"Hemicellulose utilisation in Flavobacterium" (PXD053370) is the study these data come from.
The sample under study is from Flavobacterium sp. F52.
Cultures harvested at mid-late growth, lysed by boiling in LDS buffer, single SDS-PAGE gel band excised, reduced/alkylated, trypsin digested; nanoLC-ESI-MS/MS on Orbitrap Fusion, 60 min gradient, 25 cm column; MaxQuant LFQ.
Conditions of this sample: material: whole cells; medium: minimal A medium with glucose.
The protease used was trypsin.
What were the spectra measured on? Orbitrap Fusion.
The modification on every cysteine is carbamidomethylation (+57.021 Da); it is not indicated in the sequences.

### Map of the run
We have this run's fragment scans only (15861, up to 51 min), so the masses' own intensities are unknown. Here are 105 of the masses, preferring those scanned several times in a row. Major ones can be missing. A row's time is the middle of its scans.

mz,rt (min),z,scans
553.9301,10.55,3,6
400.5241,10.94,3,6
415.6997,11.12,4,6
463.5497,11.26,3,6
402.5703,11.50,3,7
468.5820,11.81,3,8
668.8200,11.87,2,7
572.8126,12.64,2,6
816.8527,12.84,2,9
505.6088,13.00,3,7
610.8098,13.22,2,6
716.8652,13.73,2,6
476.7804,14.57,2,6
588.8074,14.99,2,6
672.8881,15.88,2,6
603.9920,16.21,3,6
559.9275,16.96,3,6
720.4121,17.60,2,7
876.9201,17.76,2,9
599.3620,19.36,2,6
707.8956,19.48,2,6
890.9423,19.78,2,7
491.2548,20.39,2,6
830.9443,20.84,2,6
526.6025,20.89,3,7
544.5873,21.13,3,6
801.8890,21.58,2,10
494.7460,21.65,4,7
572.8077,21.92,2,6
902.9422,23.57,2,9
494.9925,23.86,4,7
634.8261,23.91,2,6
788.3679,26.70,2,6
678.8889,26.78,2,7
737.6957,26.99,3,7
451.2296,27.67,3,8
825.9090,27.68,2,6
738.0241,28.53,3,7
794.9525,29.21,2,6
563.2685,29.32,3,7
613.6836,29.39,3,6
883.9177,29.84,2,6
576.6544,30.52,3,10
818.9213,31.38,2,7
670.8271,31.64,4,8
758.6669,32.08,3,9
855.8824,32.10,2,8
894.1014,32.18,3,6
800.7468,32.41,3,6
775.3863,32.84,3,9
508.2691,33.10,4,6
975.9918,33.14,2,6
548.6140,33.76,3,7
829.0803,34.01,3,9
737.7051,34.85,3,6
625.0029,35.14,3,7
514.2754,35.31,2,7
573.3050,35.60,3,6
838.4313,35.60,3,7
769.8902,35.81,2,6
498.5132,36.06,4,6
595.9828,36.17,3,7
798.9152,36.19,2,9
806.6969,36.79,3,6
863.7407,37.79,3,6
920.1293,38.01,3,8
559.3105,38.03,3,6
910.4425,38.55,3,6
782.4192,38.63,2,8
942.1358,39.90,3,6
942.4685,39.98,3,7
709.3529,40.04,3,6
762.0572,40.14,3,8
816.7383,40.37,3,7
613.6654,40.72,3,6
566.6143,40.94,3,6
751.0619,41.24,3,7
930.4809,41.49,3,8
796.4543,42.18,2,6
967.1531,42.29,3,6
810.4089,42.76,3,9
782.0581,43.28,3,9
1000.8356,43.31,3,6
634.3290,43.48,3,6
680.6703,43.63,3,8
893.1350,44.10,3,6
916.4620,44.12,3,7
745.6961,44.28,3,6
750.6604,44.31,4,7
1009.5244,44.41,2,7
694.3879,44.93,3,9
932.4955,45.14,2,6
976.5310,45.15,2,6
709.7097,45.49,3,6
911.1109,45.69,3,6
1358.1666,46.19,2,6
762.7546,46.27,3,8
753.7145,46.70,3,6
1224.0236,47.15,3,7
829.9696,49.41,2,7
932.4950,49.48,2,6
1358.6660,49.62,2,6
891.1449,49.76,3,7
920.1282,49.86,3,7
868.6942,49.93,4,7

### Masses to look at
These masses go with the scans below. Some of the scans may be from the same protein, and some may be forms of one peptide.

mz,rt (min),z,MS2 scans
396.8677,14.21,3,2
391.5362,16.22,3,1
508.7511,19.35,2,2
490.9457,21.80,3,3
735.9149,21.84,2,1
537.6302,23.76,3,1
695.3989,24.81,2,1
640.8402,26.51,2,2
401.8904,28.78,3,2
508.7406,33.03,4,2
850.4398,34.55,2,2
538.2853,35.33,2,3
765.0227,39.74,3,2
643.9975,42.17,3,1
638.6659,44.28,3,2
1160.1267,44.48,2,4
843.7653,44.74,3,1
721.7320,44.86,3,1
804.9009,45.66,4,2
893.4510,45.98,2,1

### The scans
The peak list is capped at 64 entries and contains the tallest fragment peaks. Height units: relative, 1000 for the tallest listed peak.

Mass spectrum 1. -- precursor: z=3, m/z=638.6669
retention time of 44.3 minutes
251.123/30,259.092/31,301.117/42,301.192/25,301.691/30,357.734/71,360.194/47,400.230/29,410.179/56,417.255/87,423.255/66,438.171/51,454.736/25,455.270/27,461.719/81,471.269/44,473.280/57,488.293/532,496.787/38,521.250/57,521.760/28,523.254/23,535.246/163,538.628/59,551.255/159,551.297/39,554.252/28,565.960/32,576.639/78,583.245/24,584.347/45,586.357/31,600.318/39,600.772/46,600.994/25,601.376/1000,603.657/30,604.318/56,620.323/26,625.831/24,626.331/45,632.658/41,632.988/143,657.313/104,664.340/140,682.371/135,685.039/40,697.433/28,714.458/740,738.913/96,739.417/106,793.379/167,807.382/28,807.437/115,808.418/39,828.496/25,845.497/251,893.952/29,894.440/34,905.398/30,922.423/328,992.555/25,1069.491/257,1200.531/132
Annotated peaks: y(3) +NRK 417.26; y(4) +A 488.29; y(5) +L 601.38; y(5)++ 301.19; y(6) +L 714.46; y(6)++ 357.73; y(7) +M 845.50; y(7)++ 423.26; y(8) +F 992.56; y(8)++ 496.79; y(10)++ +EE 625.83; y(11)++ +I 682.37; y(12)++ +L 738.91; y(13)++ +H 807.44; y(13)+++ 538.63; b(3) +DAN 301.12; b(4) +H 438.17; b(5) +L 551.26; b(6) +I 664.34; b(7) +E 793.38; b(8) +E 922.42; b(8)++ 461.72; b(9) +F 1069.49; b(9)++ 535.25; b(10) +M 1200.53; b(10)++ 600.77; b(11)++ +L 657.31; y(3)-NH3 400.23; y(4)-NH3 471.27; y(5)-NH3 584.35; y(6)-NH3 697.43; b(8)-NH3 905.40; a(4) 410.18; prec-H2O+++ 632.66; prec-NH3+++ 632.99; int EE 259.09; int LANR 455.27; y(12)++ isotope 739.42
Peptide: DANHLIEEFMLLANRK (0.99)

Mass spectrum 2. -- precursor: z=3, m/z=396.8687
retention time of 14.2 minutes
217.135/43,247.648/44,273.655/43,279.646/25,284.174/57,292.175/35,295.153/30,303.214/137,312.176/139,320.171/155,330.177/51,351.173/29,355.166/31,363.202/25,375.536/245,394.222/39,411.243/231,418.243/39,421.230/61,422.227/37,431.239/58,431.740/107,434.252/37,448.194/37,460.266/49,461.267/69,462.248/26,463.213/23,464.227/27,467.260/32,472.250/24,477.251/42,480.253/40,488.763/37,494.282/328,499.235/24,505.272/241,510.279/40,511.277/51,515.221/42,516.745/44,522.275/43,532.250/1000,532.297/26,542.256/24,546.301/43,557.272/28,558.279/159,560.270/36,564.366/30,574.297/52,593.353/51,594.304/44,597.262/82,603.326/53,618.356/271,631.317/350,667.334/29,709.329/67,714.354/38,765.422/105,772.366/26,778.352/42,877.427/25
Annotated peaks: y(2) +HR 312.18; y(3) +V 411.24; y(4) +M[Oxidation] 558.28; y(4)++ 279.65; y(6) +DV 772.37; y(8)++ +YP 516.75; b(2) +RY 320.17; b(4) +PD 532.25; b(5) +V 631.32; b(6) +M[Oxidation] 778.35; b(7) +V 877.43; y(2)-NH3 295.15; y(3)-NH3 394.22; y(4)-CH4SO 494.28; y(5)-CH4SO 593.35; b(4)-NH3 515.22; b(6)-CH4SO 714.35; b(8)-NH3++ 499.24; a(2) 292.18; a(5) 603.33; prec-CH4SO+++ 375.54
Peptide: RYPDVM[Oxidation]VHR (0.99)

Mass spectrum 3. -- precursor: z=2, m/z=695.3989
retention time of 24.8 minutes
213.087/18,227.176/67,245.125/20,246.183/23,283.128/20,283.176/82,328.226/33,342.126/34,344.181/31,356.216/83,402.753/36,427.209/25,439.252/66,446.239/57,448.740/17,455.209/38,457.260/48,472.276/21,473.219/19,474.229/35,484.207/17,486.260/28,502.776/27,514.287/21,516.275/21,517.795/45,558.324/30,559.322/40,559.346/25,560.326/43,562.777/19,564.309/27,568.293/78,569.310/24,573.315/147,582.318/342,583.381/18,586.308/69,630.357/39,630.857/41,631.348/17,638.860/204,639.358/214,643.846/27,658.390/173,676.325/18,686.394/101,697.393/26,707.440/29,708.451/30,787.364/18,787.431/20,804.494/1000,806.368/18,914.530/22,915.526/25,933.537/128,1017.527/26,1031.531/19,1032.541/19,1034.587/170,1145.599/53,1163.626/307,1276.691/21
Annotated peaks: y(2) +VK 246.18; y(6) 707.44; y(7) +P 804.49; y(7)++ 402.75; y(8) +E 933.54; y(9) +T 1034.59; y(9)++ 517.80; y(10) +E 1163.63; y(10)++ 582.32; y(11) +I 1276.69; y(11)++ 638.86; b(2) +II 227.18; b(3) +E 356.22; b(4) +T 457.26; b(5) +E 586.31; b(9) 1031.53; b(9)++ 516.28; y(8)-H2O 915.53; y(10)-H2O 1145.60; y(10)-H2O++ 573.32; y(11)-NH3++ 630.36; b(4)-H2O 439.25; b(5)-H2O 568.29; b(10)-NH3++ 564.31; a(3) 328.23; prec-H2O++ 686.39; int PGK 283.18; int IET 344.18; int PGKY 446.24; int IETE 473.22; int PGKYL 559.32; int PGKYLV 658.39; y(11)-NH3++ isotope 630.86; y(11)++ isotope 639.36; b(9) isotope 1032.54
Peptide: IIETEPGKYLVK (0.99)

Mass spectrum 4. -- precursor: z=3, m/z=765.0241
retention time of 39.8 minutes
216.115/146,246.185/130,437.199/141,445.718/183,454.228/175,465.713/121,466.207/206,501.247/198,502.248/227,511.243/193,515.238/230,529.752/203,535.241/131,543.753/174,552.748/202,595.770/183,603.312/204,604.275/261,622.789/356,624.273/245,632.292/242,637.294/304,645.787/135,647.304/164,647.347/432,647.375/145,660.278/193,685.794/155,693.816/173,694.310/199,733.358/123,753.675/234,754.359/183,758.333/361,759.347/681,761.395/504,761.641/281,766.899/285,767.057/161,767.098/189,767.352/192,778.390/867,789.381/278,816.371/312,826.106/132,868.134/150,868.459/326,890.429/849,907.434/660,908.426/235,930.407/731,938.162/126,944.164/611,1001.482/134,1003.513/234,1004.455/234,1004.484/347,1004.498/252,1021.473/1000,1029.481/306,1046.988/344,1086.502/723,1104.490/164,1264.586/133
Annotated peaks: y(2) +VK 246.19; y(5) +NTW 647.35; y(6) +M 778.39; y(7) +E 907.43; y(7)++ 454.23; y(8) +N 1021.47; y(8)++ 511.24; y(9)++ +W 604.28; y(10) +G 1264.59; b(5) 660.28; b(6) +V 759.35; b(7) +G 816.37; b(8) +N 930.41; b(8)++ 465.71; b(9) +V 1029.48; b(9)++ 515.24; b(10) +G 1086.50; b(10)++ 543.75; b(12)++ +WN 693.82; b(13)++ +E 758.33; y(8)-NH3 1004.46; y(9)-NH3++ 595.77; y(10)-NH3++ 624.27; b(10)-NH3++ 535.24; a(9) 1001.48; int NTWV 501.25
Peptide: YIDHMVGNVGWNEMNTWVK (0.99)

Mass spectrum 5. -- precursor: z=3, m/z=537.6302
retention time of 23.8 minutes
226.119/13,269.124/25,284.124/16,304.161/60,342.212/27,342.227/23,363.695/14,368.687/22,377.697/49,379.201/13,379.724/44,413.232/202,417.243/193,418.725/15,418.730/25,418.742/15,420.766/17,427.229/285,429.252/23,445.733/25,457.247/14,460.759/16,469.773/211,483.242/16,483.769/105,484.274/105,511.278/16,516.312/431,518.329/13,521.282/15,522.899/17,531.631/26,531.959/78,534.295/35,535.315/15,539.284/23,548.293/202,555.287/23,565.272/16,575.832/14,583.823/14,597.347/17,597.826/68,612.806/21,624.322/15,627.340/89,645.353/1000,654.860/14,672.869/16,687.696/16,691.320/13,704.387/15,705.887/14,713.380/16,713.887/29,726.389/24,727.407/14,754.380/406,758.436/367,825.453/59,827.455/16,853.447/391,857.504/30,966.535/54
Annotated peaks: y(2) +ER 304.16; y(3) +L 417.24; y(4) +V 516.31; y(5) +E 645.35; y(6) +I 758.44; y(6)++ 379.72; y(7) +V 857.50; y(7)++ 429.25; y(12)++ 713.38; b(3) +GKR 342.23; b(7) 754.38; b(7)++ 377.70; b(8) +V 853.45; b(8)++ 427.23; b(9) +I 966.54; b(9)++ 483.77; b(10)++ +E 548.29; b(11)++ +V 597.83; y(5)-H2O 627.34; y(12)-H2O++ 704.39; b(7)-H2O++ 368.69; b(10)-H2O++ 539.28; a(7) 726.39; a(8) 825.45; prec-H2O+++ 531.63; prec-NH3+++ 531.96; int PEG 284.12; b(9)++ isotope 484.27
Peptide: GKRPEGEVIEVLER (0.50); alternatively GKRPEGEVIEVIER (0.50)

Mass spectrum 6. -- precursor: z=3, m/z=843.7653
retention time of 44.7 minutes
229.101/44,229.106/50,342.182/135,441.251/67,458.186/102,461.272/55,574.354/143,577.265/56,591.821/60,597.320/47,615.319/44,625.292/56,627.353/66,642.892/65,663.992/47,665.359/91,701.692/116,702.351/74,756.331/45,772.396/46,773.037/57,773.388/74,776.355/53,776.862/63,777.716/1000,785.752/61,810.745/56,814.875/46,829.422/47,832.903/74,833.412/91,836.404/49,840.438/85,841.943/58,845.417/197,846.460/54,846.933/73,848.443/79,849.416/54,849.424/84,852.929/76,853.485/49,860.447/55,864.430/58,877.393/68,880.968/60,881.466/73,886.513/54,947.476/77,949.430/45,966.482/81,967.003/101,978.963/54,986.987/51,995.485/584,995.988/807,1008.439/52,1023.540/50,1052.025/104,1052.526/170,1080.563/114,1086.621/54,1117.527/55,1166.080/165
Annotated peaks: y(6) 772.40; y(13)++ 776.36; y(14)++ +L 832.90; y(17)++ +PEV 995.49; y(18)++ +L 1052.03; y(20)++ +PM 1166.08; y(20)+++ 777.72; y(21)+++ +V 810.75; y(17)-NH3++ 986.99; y(13)++ isotope 776.86; y(14)++ isotope 833.41; y(17)++ isotope 995.99; y(18)++ isotope 1052.53
Peptide: VVPMLPEVLSNFACSLRPNEEK (0.90)

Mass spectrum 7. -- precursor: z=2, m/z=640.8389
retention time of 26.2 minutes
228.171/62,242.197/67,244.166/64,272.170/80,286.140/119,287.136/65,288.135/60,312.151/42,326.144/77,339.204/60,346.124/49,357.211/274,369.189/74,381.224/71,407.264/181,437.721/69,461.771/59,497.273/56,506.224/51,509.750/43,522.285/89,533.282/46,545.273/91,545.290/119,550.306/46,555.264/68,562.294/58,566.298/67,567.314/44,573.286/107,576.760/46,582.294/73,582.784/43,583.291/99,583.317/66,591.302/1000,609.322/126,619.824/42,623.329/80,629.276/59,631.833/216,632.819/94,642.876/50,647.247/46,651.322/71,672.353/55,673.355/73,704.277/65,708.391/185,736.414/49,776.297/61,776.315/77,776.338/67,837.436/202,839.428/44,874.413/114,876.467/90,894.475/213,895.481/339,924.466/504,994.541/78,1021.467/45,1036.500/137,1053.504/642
Annotated peaks: y(5) 609.32; y(7) +VE 837.44; y(8) +S 924.47; b(3) +EVK 357.21; b(6) +SVE 672.35; y(10)-H2O++ 567.31; b(3)-H2O 339.20; b(8)-H2O++ 437.72; prec-H2O++ 631.83
Peptide: EVKSVEYGLEK (0.85); alternatively EVKSEVYGLEK (0.05)

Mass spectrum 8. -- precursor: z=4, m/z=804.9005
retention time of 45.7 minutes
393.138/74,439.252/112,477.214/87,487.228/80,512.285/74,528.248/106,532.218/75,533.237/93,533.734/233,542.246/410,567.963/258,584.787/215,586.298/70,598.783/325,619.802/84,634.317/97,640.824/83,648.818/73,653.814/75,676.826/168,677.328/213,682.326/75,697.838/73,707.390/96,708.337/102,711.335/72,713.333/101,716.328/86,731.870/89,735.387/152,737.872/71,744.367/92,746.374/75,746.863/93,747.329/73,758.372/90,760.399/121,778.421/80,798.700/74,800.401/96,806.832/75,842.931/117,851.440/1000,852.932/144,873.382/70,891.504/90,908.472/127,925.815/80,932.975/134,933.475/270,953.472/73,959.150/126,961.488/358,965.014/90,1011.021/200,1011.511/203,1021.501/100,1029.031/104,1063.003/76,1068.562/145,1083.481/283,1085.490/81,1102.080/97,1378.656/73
Annotated peaks: y(4) 512.29; y(6) +FT 760.40; y(8) +NF 1021.50; y(11) +DLE 1378.66; y(12)++ +L 746.37; y(14)++ +PI 851.44; y(14)+++ 567.96; y(15)++ +Y 932.98; y(16)++ +G 961.49; y(17)++ +V 1011.02; b(11) 1083.48; b(11)++ 542.25; b(12)++ +I 598.78; b(14)++ +VG 676.83; b(15)++ +Y 758.37; y(12)-NH3++ 737.87; y(14)-NH3++ 842.93; b(11)-H2O++ 533.24; b(11)-NH3++ 533.73; prec-H2O++++ 800.40; int PILD 439.25; b(14)++ isotope 677.33; y(15)++ isotope 933.48
Peptide: GGDITYHGPGQIVGYPILDLENFFTDIHK (0.90)

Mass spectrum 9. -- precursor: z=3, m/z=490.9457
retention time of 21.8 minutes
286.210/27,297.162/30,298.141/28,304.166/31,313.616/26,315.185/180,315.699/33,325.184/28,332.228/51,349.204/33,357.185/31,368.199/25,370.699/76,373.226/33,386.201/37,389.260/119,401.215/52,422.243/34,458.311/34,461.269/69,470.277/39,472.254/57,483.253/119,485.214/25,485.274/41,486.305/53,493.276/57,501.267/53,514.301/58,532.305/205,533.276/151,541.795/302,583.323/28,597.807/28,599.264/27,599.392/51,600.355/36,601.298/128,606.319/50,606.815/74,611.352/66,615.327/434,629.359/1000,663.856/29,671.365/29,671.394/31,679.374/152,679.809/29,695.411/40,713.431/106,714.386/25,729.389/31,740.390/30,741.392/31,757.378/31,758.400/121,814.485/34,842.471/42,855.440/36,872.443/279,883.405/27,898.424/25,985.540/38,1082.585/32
Annotated peaks: y(3) +GKK 332.23; y(4) +E 461.27; y(5) +A 532.31; y(6) +P 629.36; y(6)++ 315.19; y(7) +E 758.40; y(8) +N 872.44; y(9) +I 985.54; y(9)++ 493.28; y(10) +P 1082.59; y(10)++ 541.80; y(11)++ +F 615.33; y(12)++ +K 679.37; b(3) +IKF 389.26; b(4) +P 486.31; b(5) +I 599.39; b(6) +N 713.43; b(7) +E 842.47; y(5)-H2O 514.30; y(6)-H2O 611.35; y(7)-H2O 740.39; y(7)-H2O++ 370.70; y(10)-NH3++ 533.28; y(11)-H2O++ 606.32; y(11)-NH3++ 606.82; b(6)-H2O 695.41; a(4) 458.31; a(7) 814.49; prec-NH3+++ 485.27; int EPA 298.14; int PIN 325.18; int AEGK 386.20; int FPIN 472.25; int PAEGK 483.25
Peptide: IKFPINEPAEGKK (0.99)

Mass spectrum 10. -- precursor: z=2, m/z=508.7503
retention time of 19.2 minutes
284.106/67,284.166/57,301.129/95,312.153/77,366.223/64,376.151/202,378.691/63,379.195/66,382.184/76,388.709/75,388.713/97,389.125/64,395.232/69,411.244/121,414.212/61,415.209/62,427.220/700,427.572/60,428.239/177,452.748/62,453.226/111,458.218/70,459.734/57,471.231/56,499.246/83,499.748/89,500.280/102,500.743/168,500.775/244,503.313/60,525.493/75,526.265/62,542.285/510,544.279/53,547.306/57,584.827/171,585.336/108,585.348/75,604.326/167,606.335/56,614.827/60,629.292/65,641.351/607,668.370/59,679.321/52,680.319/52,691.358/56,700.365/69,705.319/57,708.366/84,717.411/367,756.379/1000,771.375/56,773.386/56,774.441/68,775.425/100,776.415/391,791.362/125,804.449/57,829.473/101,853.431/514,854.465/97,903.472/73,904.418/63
Annotated peaks: y(3) +VHR 411.24; y(4) +M 542.29; y(5) +V 641.35; y(6) +D 756.38; y(6)++ 378.69; y(7) +P 853.43; y(7)++ 427.22; b(3) +YPD 376.15; b(6) +VMV 705.32; prec-H2O++ 499.75; int PDV 312.15; int PDVMVH 679.32
Peptide: YPDVMVHR (0.99)
Probable second peptide in the scan: YHLGLTADK, 2+, precursor 509.27. Ions: b(2) 301.13; b(3) 414.21; b(4) 471.23; y(5) 547.31; y(6) 604.33; y(7) 717.41; y(8) 854.47

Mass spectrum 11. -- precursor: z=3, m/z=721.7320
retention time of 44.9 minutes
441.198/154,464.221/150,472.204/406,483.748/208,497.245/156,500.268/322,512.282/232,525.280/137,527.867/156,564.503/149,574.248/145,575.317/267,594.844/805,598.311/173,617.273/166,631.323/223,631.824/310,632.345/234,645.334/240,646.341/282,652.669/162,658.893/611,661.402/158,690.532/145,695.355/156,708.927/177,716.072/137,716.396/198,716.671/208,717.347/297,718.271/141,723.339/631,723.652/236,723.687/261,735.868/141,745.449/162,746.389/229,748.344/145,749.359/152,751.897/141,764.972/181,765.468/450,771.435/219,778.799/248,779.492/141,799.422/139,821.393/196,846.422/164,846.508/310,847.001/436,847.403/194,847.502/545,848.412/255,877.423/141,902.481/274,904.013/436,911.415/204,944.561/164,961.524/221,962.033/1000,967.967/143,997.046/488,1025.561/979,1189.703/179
Annotated peaks: y(8) 944.56; y(10)++ +PF 594.84; y(11)++ +K 658.89; y(13)++ +LV 764.97; y(14)++ +Y 846.51; y(15)++ +D 904.01; y(16)++ +D 961.52; y(17)++ +A 997.05; y(18)++ +G 1025.56; b(5) 472.20; b(7) +YL 748.34; b(8) +V 847.40
Peptide: LGADDYLVKPFSIEELLLK (0.50); alternatively LGADDYLVKPFSIEELILK (0.50)

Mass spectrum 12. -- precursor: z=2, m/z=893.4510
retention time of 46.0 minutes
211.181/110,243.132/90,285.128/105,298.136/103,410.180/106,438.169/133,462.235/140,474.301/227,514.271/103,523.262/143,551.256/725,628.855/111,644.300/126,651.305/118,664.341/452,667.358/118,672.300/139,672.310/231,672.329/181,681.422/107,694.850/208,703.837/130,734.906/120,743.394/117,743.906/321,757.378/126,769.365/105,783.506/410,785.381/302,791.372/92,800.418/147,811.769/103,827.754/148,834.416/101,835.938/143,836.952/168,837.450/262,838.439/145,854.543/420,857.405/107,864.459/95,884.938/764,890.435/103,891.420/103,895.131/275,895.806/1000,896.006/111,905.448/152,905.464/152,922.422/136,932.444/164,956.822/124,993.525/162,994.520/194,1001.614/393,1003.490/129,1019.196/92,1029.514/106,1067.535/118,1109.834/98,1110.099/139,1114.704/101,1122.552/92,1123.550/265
Relative to scan 1, this peptide measures about 128.09 Da lighter. The peaks in common include that scan's b(4), b(5), b(6) and b(8). Shifted by that mass, divided by the ion's charge: scan 1's y(8) to 864.46 (y(7) here), y(13)++ to 743.39 (y(12)++ here).
Annotated peaks: y(7) 864.46; y(8) +E 993.53; y(9) +E 1122.55; y(12)++ +HLI 743.39; y(13)++ +N 800.42; y(14)++ +A 835.94; b(4) 438.17; b(5) +L 551.26; b(6) +I 664.34; b(8) +EE 922.42; a(4) 410.18; a(5) 523.26; prec-NH3++ 884.94; y(8) isotope 994.52
Peptide: DANHLIEEFMLLANR (0.99)

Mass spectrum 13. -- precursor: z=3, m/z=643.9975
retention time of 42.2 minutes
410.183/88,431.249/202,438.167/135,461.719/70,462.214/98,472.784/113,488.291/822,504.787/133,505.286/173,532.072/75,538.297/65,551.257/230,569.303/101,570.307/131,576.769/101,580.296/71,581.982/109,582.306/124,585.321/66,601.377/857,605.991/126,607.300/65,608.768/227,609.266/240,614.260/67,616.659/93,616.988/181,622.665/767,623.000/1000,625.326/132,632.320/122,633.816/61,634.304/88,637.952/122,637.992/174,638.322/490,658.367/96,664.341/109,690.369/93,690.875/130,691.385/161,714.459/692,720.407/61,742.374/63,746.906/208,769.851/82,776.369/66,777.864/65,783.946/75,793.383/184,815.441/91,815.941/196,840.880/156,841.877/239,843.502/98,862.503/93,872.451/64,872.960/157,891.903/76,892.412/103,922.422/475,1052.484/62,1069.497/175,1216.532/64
Against scan 1, this peptide measures about 15.99 Da heavier. Shared peaks include that scan's b(6), b(7), b(8), b(8)++, b(9), y(4), y(5) and y(6). Shifted by that mass, divided by the ion's charge: that scan's b(10) to 1216.53, b(10)++ to 608.77, y(7)++ to 431.25, y(8)++ to 504.79, y(11)++ to 690.37.
Annotated peaks: y(4) 488.29; y(5) +L 601.38; y(6) +L 714.46; y(7)++ +M[Oxidation] 431.25; y(8)++ +F 504.79; y(9)++ +E 569.30; y(11)++ +IE 690.37; y(12)++ +L 746.91; y(13)++ +H 815.44; y(14)++ +N 872.45; b(4) 438.17; b(5) +L 551.26; b(6) +I 664.34; b(7) +E 793.38; b(8) +E 922.42; b(8)++ 461.72; b(9) +F 1069.50; b(10) +M[Oxidation] 1216.53; b(10)++ 608.77; y(8)-CH4SO++ 472.78; y(10)-NH3++ 625.33; y(11)-CH4SO++ 658.37; b(7)-NH3 776.37; b(9)-NH3 1052.48; prec-CH4SO+++ 622.67; prec-H2O+++ 637.99; prec-NH3+++ 638.32; b(10)++ isotope 609.27; prec-CH4SO+++ isotope 623.00; y(11)++ isotope 690.88
Peptide: DANHLIEEFM[Oxidation]LLANRK (0.99)

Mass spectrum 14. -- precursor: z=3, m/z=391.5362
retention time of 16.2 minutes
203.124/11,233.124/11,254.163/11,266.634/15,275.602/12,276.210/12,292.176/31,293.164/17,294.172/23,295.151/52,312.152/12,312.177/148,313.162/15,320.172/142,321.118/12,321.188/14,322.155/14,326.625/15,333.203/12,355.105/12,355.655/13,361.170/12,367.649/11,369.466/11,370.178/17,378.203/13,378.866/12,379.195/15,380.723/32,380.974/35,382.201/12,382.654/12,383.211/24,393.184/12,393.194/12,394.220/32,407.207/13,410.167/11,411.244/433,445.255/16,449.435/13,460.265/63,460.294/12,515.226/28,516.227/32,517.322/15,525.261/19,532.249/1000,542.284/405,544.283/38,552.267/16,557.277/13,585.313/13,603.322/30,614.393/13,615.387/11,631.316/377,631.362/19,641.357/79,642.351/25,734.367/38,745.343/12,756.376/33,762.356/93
Against scan 2, this peptide measures about 16.00 Da lighter. The peaks in common include scan 2's b(2), b(4), b(5), y(2) and y(3). Shifted by that mass: scan 2's b(6) to 762.36, y(4) to 542.28, y(6) to 756.38.
Annotated peaks: y(2) +HR 312.18; y(3) +V 411.24; y(4) +M 542.28; y(5) +V 641.36; y(6) +D 756.38; b(2) +RY 320.17; b(4) +PD 532.25; b(5) +V 631.32; b(6) +M 762.36; y(2)-NH3 295.15; y(3)-NH3 394.22; y(4)-NH3 525.26; y(6)-NH3++ 370.18; b(4)-NH3 515.23; a(2) 292.18; a(5) 603.32; a(6) 734.37; int PDV 312.15
Peptide: RYPDVMVHR (0.99)

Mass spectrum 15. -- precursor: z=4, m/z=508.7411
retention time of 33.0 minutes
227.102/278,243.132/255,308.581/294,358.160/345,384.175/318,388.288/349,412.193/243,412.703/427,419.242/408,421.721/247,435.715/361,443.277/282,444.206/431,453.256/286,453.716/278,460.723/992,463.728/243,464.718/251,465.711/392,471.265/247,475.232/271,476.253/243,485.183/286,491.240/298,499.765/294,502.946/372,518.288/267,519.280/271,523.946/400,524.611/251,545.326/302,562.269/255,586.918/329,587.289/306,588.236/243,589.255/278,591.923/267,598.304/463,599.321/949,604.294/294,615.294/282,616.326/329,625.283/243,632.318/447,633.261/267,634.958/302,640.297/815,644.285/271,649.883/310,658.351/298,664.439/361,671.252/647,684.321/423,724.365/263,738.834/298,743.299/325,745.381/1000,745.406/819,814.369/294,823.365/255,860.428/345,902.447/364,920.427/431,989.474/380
Annotated peaks: y(4) 518.29; y(5) +N 632.32; y(6) +L 745.41; y(7) +D 860.43; y(8) +E 989.47; y(16)+++ 640.30; b(11)++ 644.29; y(5)-NH3 615.29; y(7)-H2O++ 421.72; y(12)-H2O++ 738.83
Peptide: LGVHMDMMKEDLNEIEK (0.90)

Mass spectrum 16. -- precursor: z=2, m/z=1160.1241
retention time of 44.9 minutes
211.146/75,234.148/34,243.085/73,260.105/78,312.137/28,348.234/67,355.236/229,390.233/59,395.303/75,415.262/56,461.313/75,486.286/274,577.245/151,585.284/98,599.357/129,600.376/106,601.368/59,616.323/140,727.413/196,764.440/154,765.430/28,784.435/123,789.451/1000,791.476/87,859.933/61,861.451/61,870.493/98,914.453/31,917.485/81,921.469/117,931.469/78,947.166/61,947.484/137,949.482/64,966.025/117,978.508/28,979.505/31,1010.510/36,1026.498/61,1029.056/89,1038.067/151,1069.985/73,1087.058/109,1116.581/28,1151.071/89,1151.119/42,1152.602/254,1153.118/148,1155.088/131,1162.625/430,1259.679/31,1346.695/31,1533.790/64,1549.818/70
Annotated peaks: y(2) +SK 234.15; y(7) 789.45; y(11) 1259.68; y(16)++ 917.49; y(18)++ +QL 1038.07; b(5) 599.36; b(6) +Q 727.41; b(7) +G 784.44; b(8) +Y 947.48; y(18)-H2O++ 1029.06; prec-H2O++ 1151.12
Peptide: IMQLLQGYLDQNIPMTLISK (0.90)

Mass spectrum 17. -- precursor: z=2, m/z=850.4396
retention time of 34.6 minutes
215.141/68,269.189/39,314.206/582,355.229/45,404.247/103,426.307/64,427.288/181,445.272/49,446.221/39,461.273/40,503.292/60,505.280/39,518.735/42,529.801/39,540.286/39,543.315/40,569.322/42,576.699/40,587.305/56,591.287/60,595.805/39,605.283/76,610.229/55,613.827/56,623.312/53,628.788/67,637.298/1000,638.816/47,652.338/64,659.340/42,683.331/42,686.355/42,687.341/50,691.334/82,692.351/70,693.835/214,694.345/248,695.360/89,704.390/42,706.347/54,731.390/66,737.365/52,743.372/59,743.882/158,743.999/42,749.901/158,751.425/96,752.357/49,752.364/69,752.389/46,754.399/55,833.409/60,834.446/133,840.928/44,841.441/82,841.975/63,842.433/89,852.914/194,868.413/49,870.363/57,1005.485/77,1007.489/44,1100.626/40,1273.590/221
Annotated peaks: y(4) 404.25; y(7) +DWY 868.41; y(8) +H 1005.49; y(11) +PGN 1273.59; y(11)++ 637.30; y(12)++ +I 693.84; y(13)++ +V 743.37; b(2) +TI 215.14; b(3) +V 314.21; b(4) +I 427.29; y(11)-NH3++ 628.79; b(12)-H2O++ 683.33; prec-H2O++ 841.44
Peptide: TIVIPGNHDWYSGIK (0.99)

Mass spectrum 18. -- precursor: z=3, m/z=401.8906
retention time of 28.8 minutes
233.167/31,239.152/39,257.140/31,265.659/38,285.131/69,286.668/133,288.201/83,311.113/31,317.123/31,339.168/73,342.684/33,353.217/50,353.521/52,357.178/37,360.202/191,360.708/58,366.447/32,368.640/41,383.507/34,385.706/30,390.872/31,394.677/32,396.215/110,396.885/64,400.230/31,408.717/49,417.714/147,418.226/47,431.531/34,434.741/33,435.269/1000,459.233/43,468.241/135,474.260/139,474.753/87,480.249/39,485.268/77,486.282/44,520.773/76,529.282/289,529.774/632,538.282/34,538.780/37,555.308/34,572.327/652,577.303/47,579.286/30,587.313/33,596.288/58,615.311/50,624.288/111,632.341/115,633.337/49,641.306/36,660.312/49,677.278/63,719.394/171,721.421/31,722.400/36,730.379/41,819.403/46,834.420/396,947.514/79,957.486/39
Annotated peaks: y(2) +LR 288.20; y(3) +F 435.27; y(4) +H 572.33; y(4)++ 286.67; y(5) +F 719.39; y(5)++ 360.20; y(6) +D 834.42; y(6)++ 417.71; y(7) +L 947.51; y(7)++ 474.26; y(8)++ +Q 538.28; b(4) 485.27; b(5) +F 632.34; y(4)-NH3 555.31; y(8)-H2O++ 529.28; y(8)-NH3++ 529.77; b(2)-H2O 239.15; b(3)-NH3 353.22; b(4)-NH3 468.24; b(5)-NH3 615.31; prec-NH3+++ 396.22; int FH-CO 257.14; int FH 285.13; int QLD 357.18; y(8)++ isotope 538.78
Peptide: KQLDFHFLR (0.99)

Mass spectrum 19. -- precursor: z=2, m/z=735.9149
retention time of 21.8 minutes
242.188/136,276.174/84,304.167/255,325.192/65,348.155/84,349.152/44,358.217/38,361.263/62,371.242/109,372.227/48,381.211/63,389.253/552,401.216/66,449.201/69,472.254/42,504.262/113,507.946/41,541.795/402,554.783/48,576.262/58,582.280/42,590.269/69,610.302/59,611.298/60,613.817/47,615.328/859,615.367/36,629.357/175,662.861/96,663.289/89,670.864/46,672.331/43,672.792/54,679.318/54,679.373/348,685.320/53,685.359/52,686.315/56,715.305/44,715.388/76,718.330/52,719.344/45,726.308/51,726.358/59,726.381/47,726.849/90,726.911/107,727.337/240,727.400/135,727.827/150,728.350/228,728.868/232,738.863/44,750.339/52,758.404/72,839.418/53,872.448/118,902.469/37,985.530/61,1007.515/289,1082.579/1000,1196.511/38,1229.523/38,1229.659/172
Same neutral mass as scan 9, in a different charge state and at about the same time. The peaks in common include that scan's y(6), y(7), y(8), y(9), y(10), y(10)++, y(11)++ and y(12)++.
Annotated peaks: y(6) 629.36; y(7) +E 758.40; y(8) +N 872.45; y(9) +I 985.53; y(10) +P 1082.58; y(10)++ 541.80; y(11) +F 1229.66; y(11)++ 615.33; y(12)++ +K 679.37; b(2) +IK 242.19; b(3) +F 389.25; b(12)++ 662.86; y(12)-NH3++ 670.86; b(3)-H2O 371.24; b(3)-NH3 372.23; a(3) 361.26; prec-H2O++ 726.91; prec-NH3++ 727.40; int FPIN 472.25
Peptide: IKFPINEPAEGKK (0.99)

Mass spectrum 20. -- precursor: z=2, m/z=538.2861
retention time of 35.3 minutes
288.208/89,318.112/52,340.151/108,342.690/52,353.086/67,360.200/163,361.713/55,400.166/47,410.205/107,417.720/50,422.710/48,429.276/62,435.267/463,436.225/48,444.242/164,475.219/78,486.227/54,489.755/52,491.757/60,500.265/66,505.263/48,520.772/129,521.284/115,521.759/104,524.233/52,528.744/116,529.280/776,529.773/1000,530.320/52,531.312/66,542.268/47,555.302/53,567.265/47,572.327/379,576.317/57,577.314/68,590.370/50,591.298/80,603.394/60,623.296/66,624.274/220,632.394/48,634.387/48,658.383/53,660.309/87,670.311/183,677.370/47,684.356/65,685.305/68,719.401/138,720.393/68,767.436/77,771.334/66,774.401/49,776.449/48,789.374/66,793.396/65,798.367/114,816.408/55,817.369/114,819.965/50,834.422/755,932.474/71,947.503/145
Relative to scan 18, this peptide measures about 128.09 Da lighter. The peaks in common include that scan's y(2), y(3), y(4), y(5), y(5)++, y(6), y(6)++ and y(7).
Annotated peaks: y(2) +LR 288.21; y(3) +F 435.27; y(4) +H 572.33; y(5) +F 719.40; y(5)++ 360.20; y(6) +D 834.42; y(6)++ 417.72; y(7) +L 947.50; y(4)-NH3 555.30; y(6)-H2O 816.41; b(3)-NH3 340.15; b(4)-H2O 486.23; b(5)-H2O 623.30; b(5)-NH3 624.27; b(6)-NH3 771.33; prec-H2O++ 529.28; prec-NH3++ 529.77
Peptide: QLDFHFLR (0.99)

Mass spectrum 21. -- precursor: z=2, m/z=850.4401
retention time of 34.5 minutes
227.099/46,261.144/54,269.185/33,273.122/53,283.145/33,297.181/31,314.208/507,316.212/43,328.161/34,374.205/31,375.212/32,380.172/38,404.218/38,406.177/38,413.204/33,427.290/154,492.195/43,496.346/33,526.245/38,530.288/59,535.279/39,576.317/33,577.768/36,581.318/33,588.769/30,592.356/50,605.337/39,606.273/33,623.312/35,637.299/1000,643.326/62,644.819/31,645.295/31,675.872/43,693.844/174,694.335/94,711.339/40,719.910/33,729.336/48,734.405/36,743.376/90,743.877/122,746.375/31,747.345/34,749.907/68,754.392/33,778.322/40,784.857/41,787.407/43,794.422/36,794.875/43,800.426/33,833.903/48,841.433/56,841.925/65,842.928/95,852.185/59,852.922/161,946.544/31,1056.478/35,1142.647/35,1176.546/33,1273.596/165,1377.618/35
The same precursor as scan 17 and at about the same time. Shared peaks include that scan's b(3), b(4), y(11), y(11)++, y(12)++ and y(13)++.
Annotated peaks: y(10) 1176.55; y(10)++ 588.77; y(11) +P 1273.60; y(11)++ 637.30; y(12)++ +I 693.84; y(13)++ +V 743.38; b(3) +TIV 314.21; b(4) +I 427.29; prec-H2O++ 841.43; prec-NH3++ 841.93; y(13)++ isotope 743.88
Peptide: TIVIPGNHDWYSGIK (0.90)

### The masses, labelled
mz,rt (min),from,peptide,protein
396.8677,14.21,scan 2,RYPDVM[Oxidation]VHR,rnr
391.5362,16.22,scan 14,RYPDVMVHR,rnr
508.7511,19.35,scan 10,YPDVMVHR,rnr
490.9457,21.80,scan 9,IKFPINEPAEGKK,4-hydroxyphenylpyruvate dioxygenase (A0A444W166)
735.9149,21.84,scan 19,IKFPINEPAEGKK,4-hydroxyphenylpyruvate dioxygenase (A0A444W166)
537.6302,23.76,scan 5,GKRPEGEVIEVLER (I or L uncertain),rnr
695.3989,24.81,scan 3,IIETEPGKYLVK,rnr
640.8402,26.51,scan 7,EVKSVEYGLEK,4-hydroxyphenylpyruvate dioxygenase (A0A444W166)
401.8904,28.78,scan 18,KQLDFHFLR,rnr
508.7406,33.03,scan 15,LGVHMDMMKEDLNEIEK,4-hydroxyphenylpyruvate dioxygenase (A0A444W166)
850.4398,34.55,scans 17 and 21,TIVIPGNHDWYSGIK,Calcineurin-like phosphoesterase (A0ABY0LV87)
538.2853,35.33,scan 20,QLDFHFLR,rnr
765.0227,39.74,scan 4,YIDHMVGNVGWNEMNTWVK,4-hydroxyphenylpyruvate dioxygenase (A0A444W166)
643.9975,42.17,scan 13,DANHLIEEFM[Oxidation]LLANRK,rnr
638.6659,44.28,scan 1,DANHLIEEFMLLANRK,rnr
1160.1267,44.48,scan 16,IMQLLQGYLDQNIPMTLISK,-
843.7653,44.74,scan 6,VVPMLPEVLSNFACSLRPNEEK,rnr
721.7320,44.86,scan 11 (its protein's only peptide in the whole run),LGADDYLVKPFSIEELLLK (I or L uncertain),Alkaline phosphatase synthesis transcriptional regulatory protein PhoP (A0AAC9D323) (rests on one peptide)
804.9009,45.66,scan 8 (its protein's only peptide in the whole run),GGDITYHGPGQIVGYPILDLENFFTDIHK,lipB (rests on one peptide)
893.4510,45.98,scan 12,DANHLIEEFMLLANR,rnr

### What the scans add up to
- Scans 1, 2, 3, 5, 6, 10, 12, 13, 14, 18 and 20: 9 peptides of Ribonuclease R (rnr, A0AAC9D122, Flavobacterium anhuiense). These scans cover residues 64-75, 131-144, 326-347, 463-478, 582-590 and 716-724 of its 727 residues.
- Scans 4, 7, 9, 15 and 19: 4 peptides of 4-hydroxyphenylpyruvate dioxygenase (NU08_1716, A0A444W166, Flavobacterium anhuiense). These scans cover residues 4-14, 184-202, 240-252 and 308-324 of its 386 residues.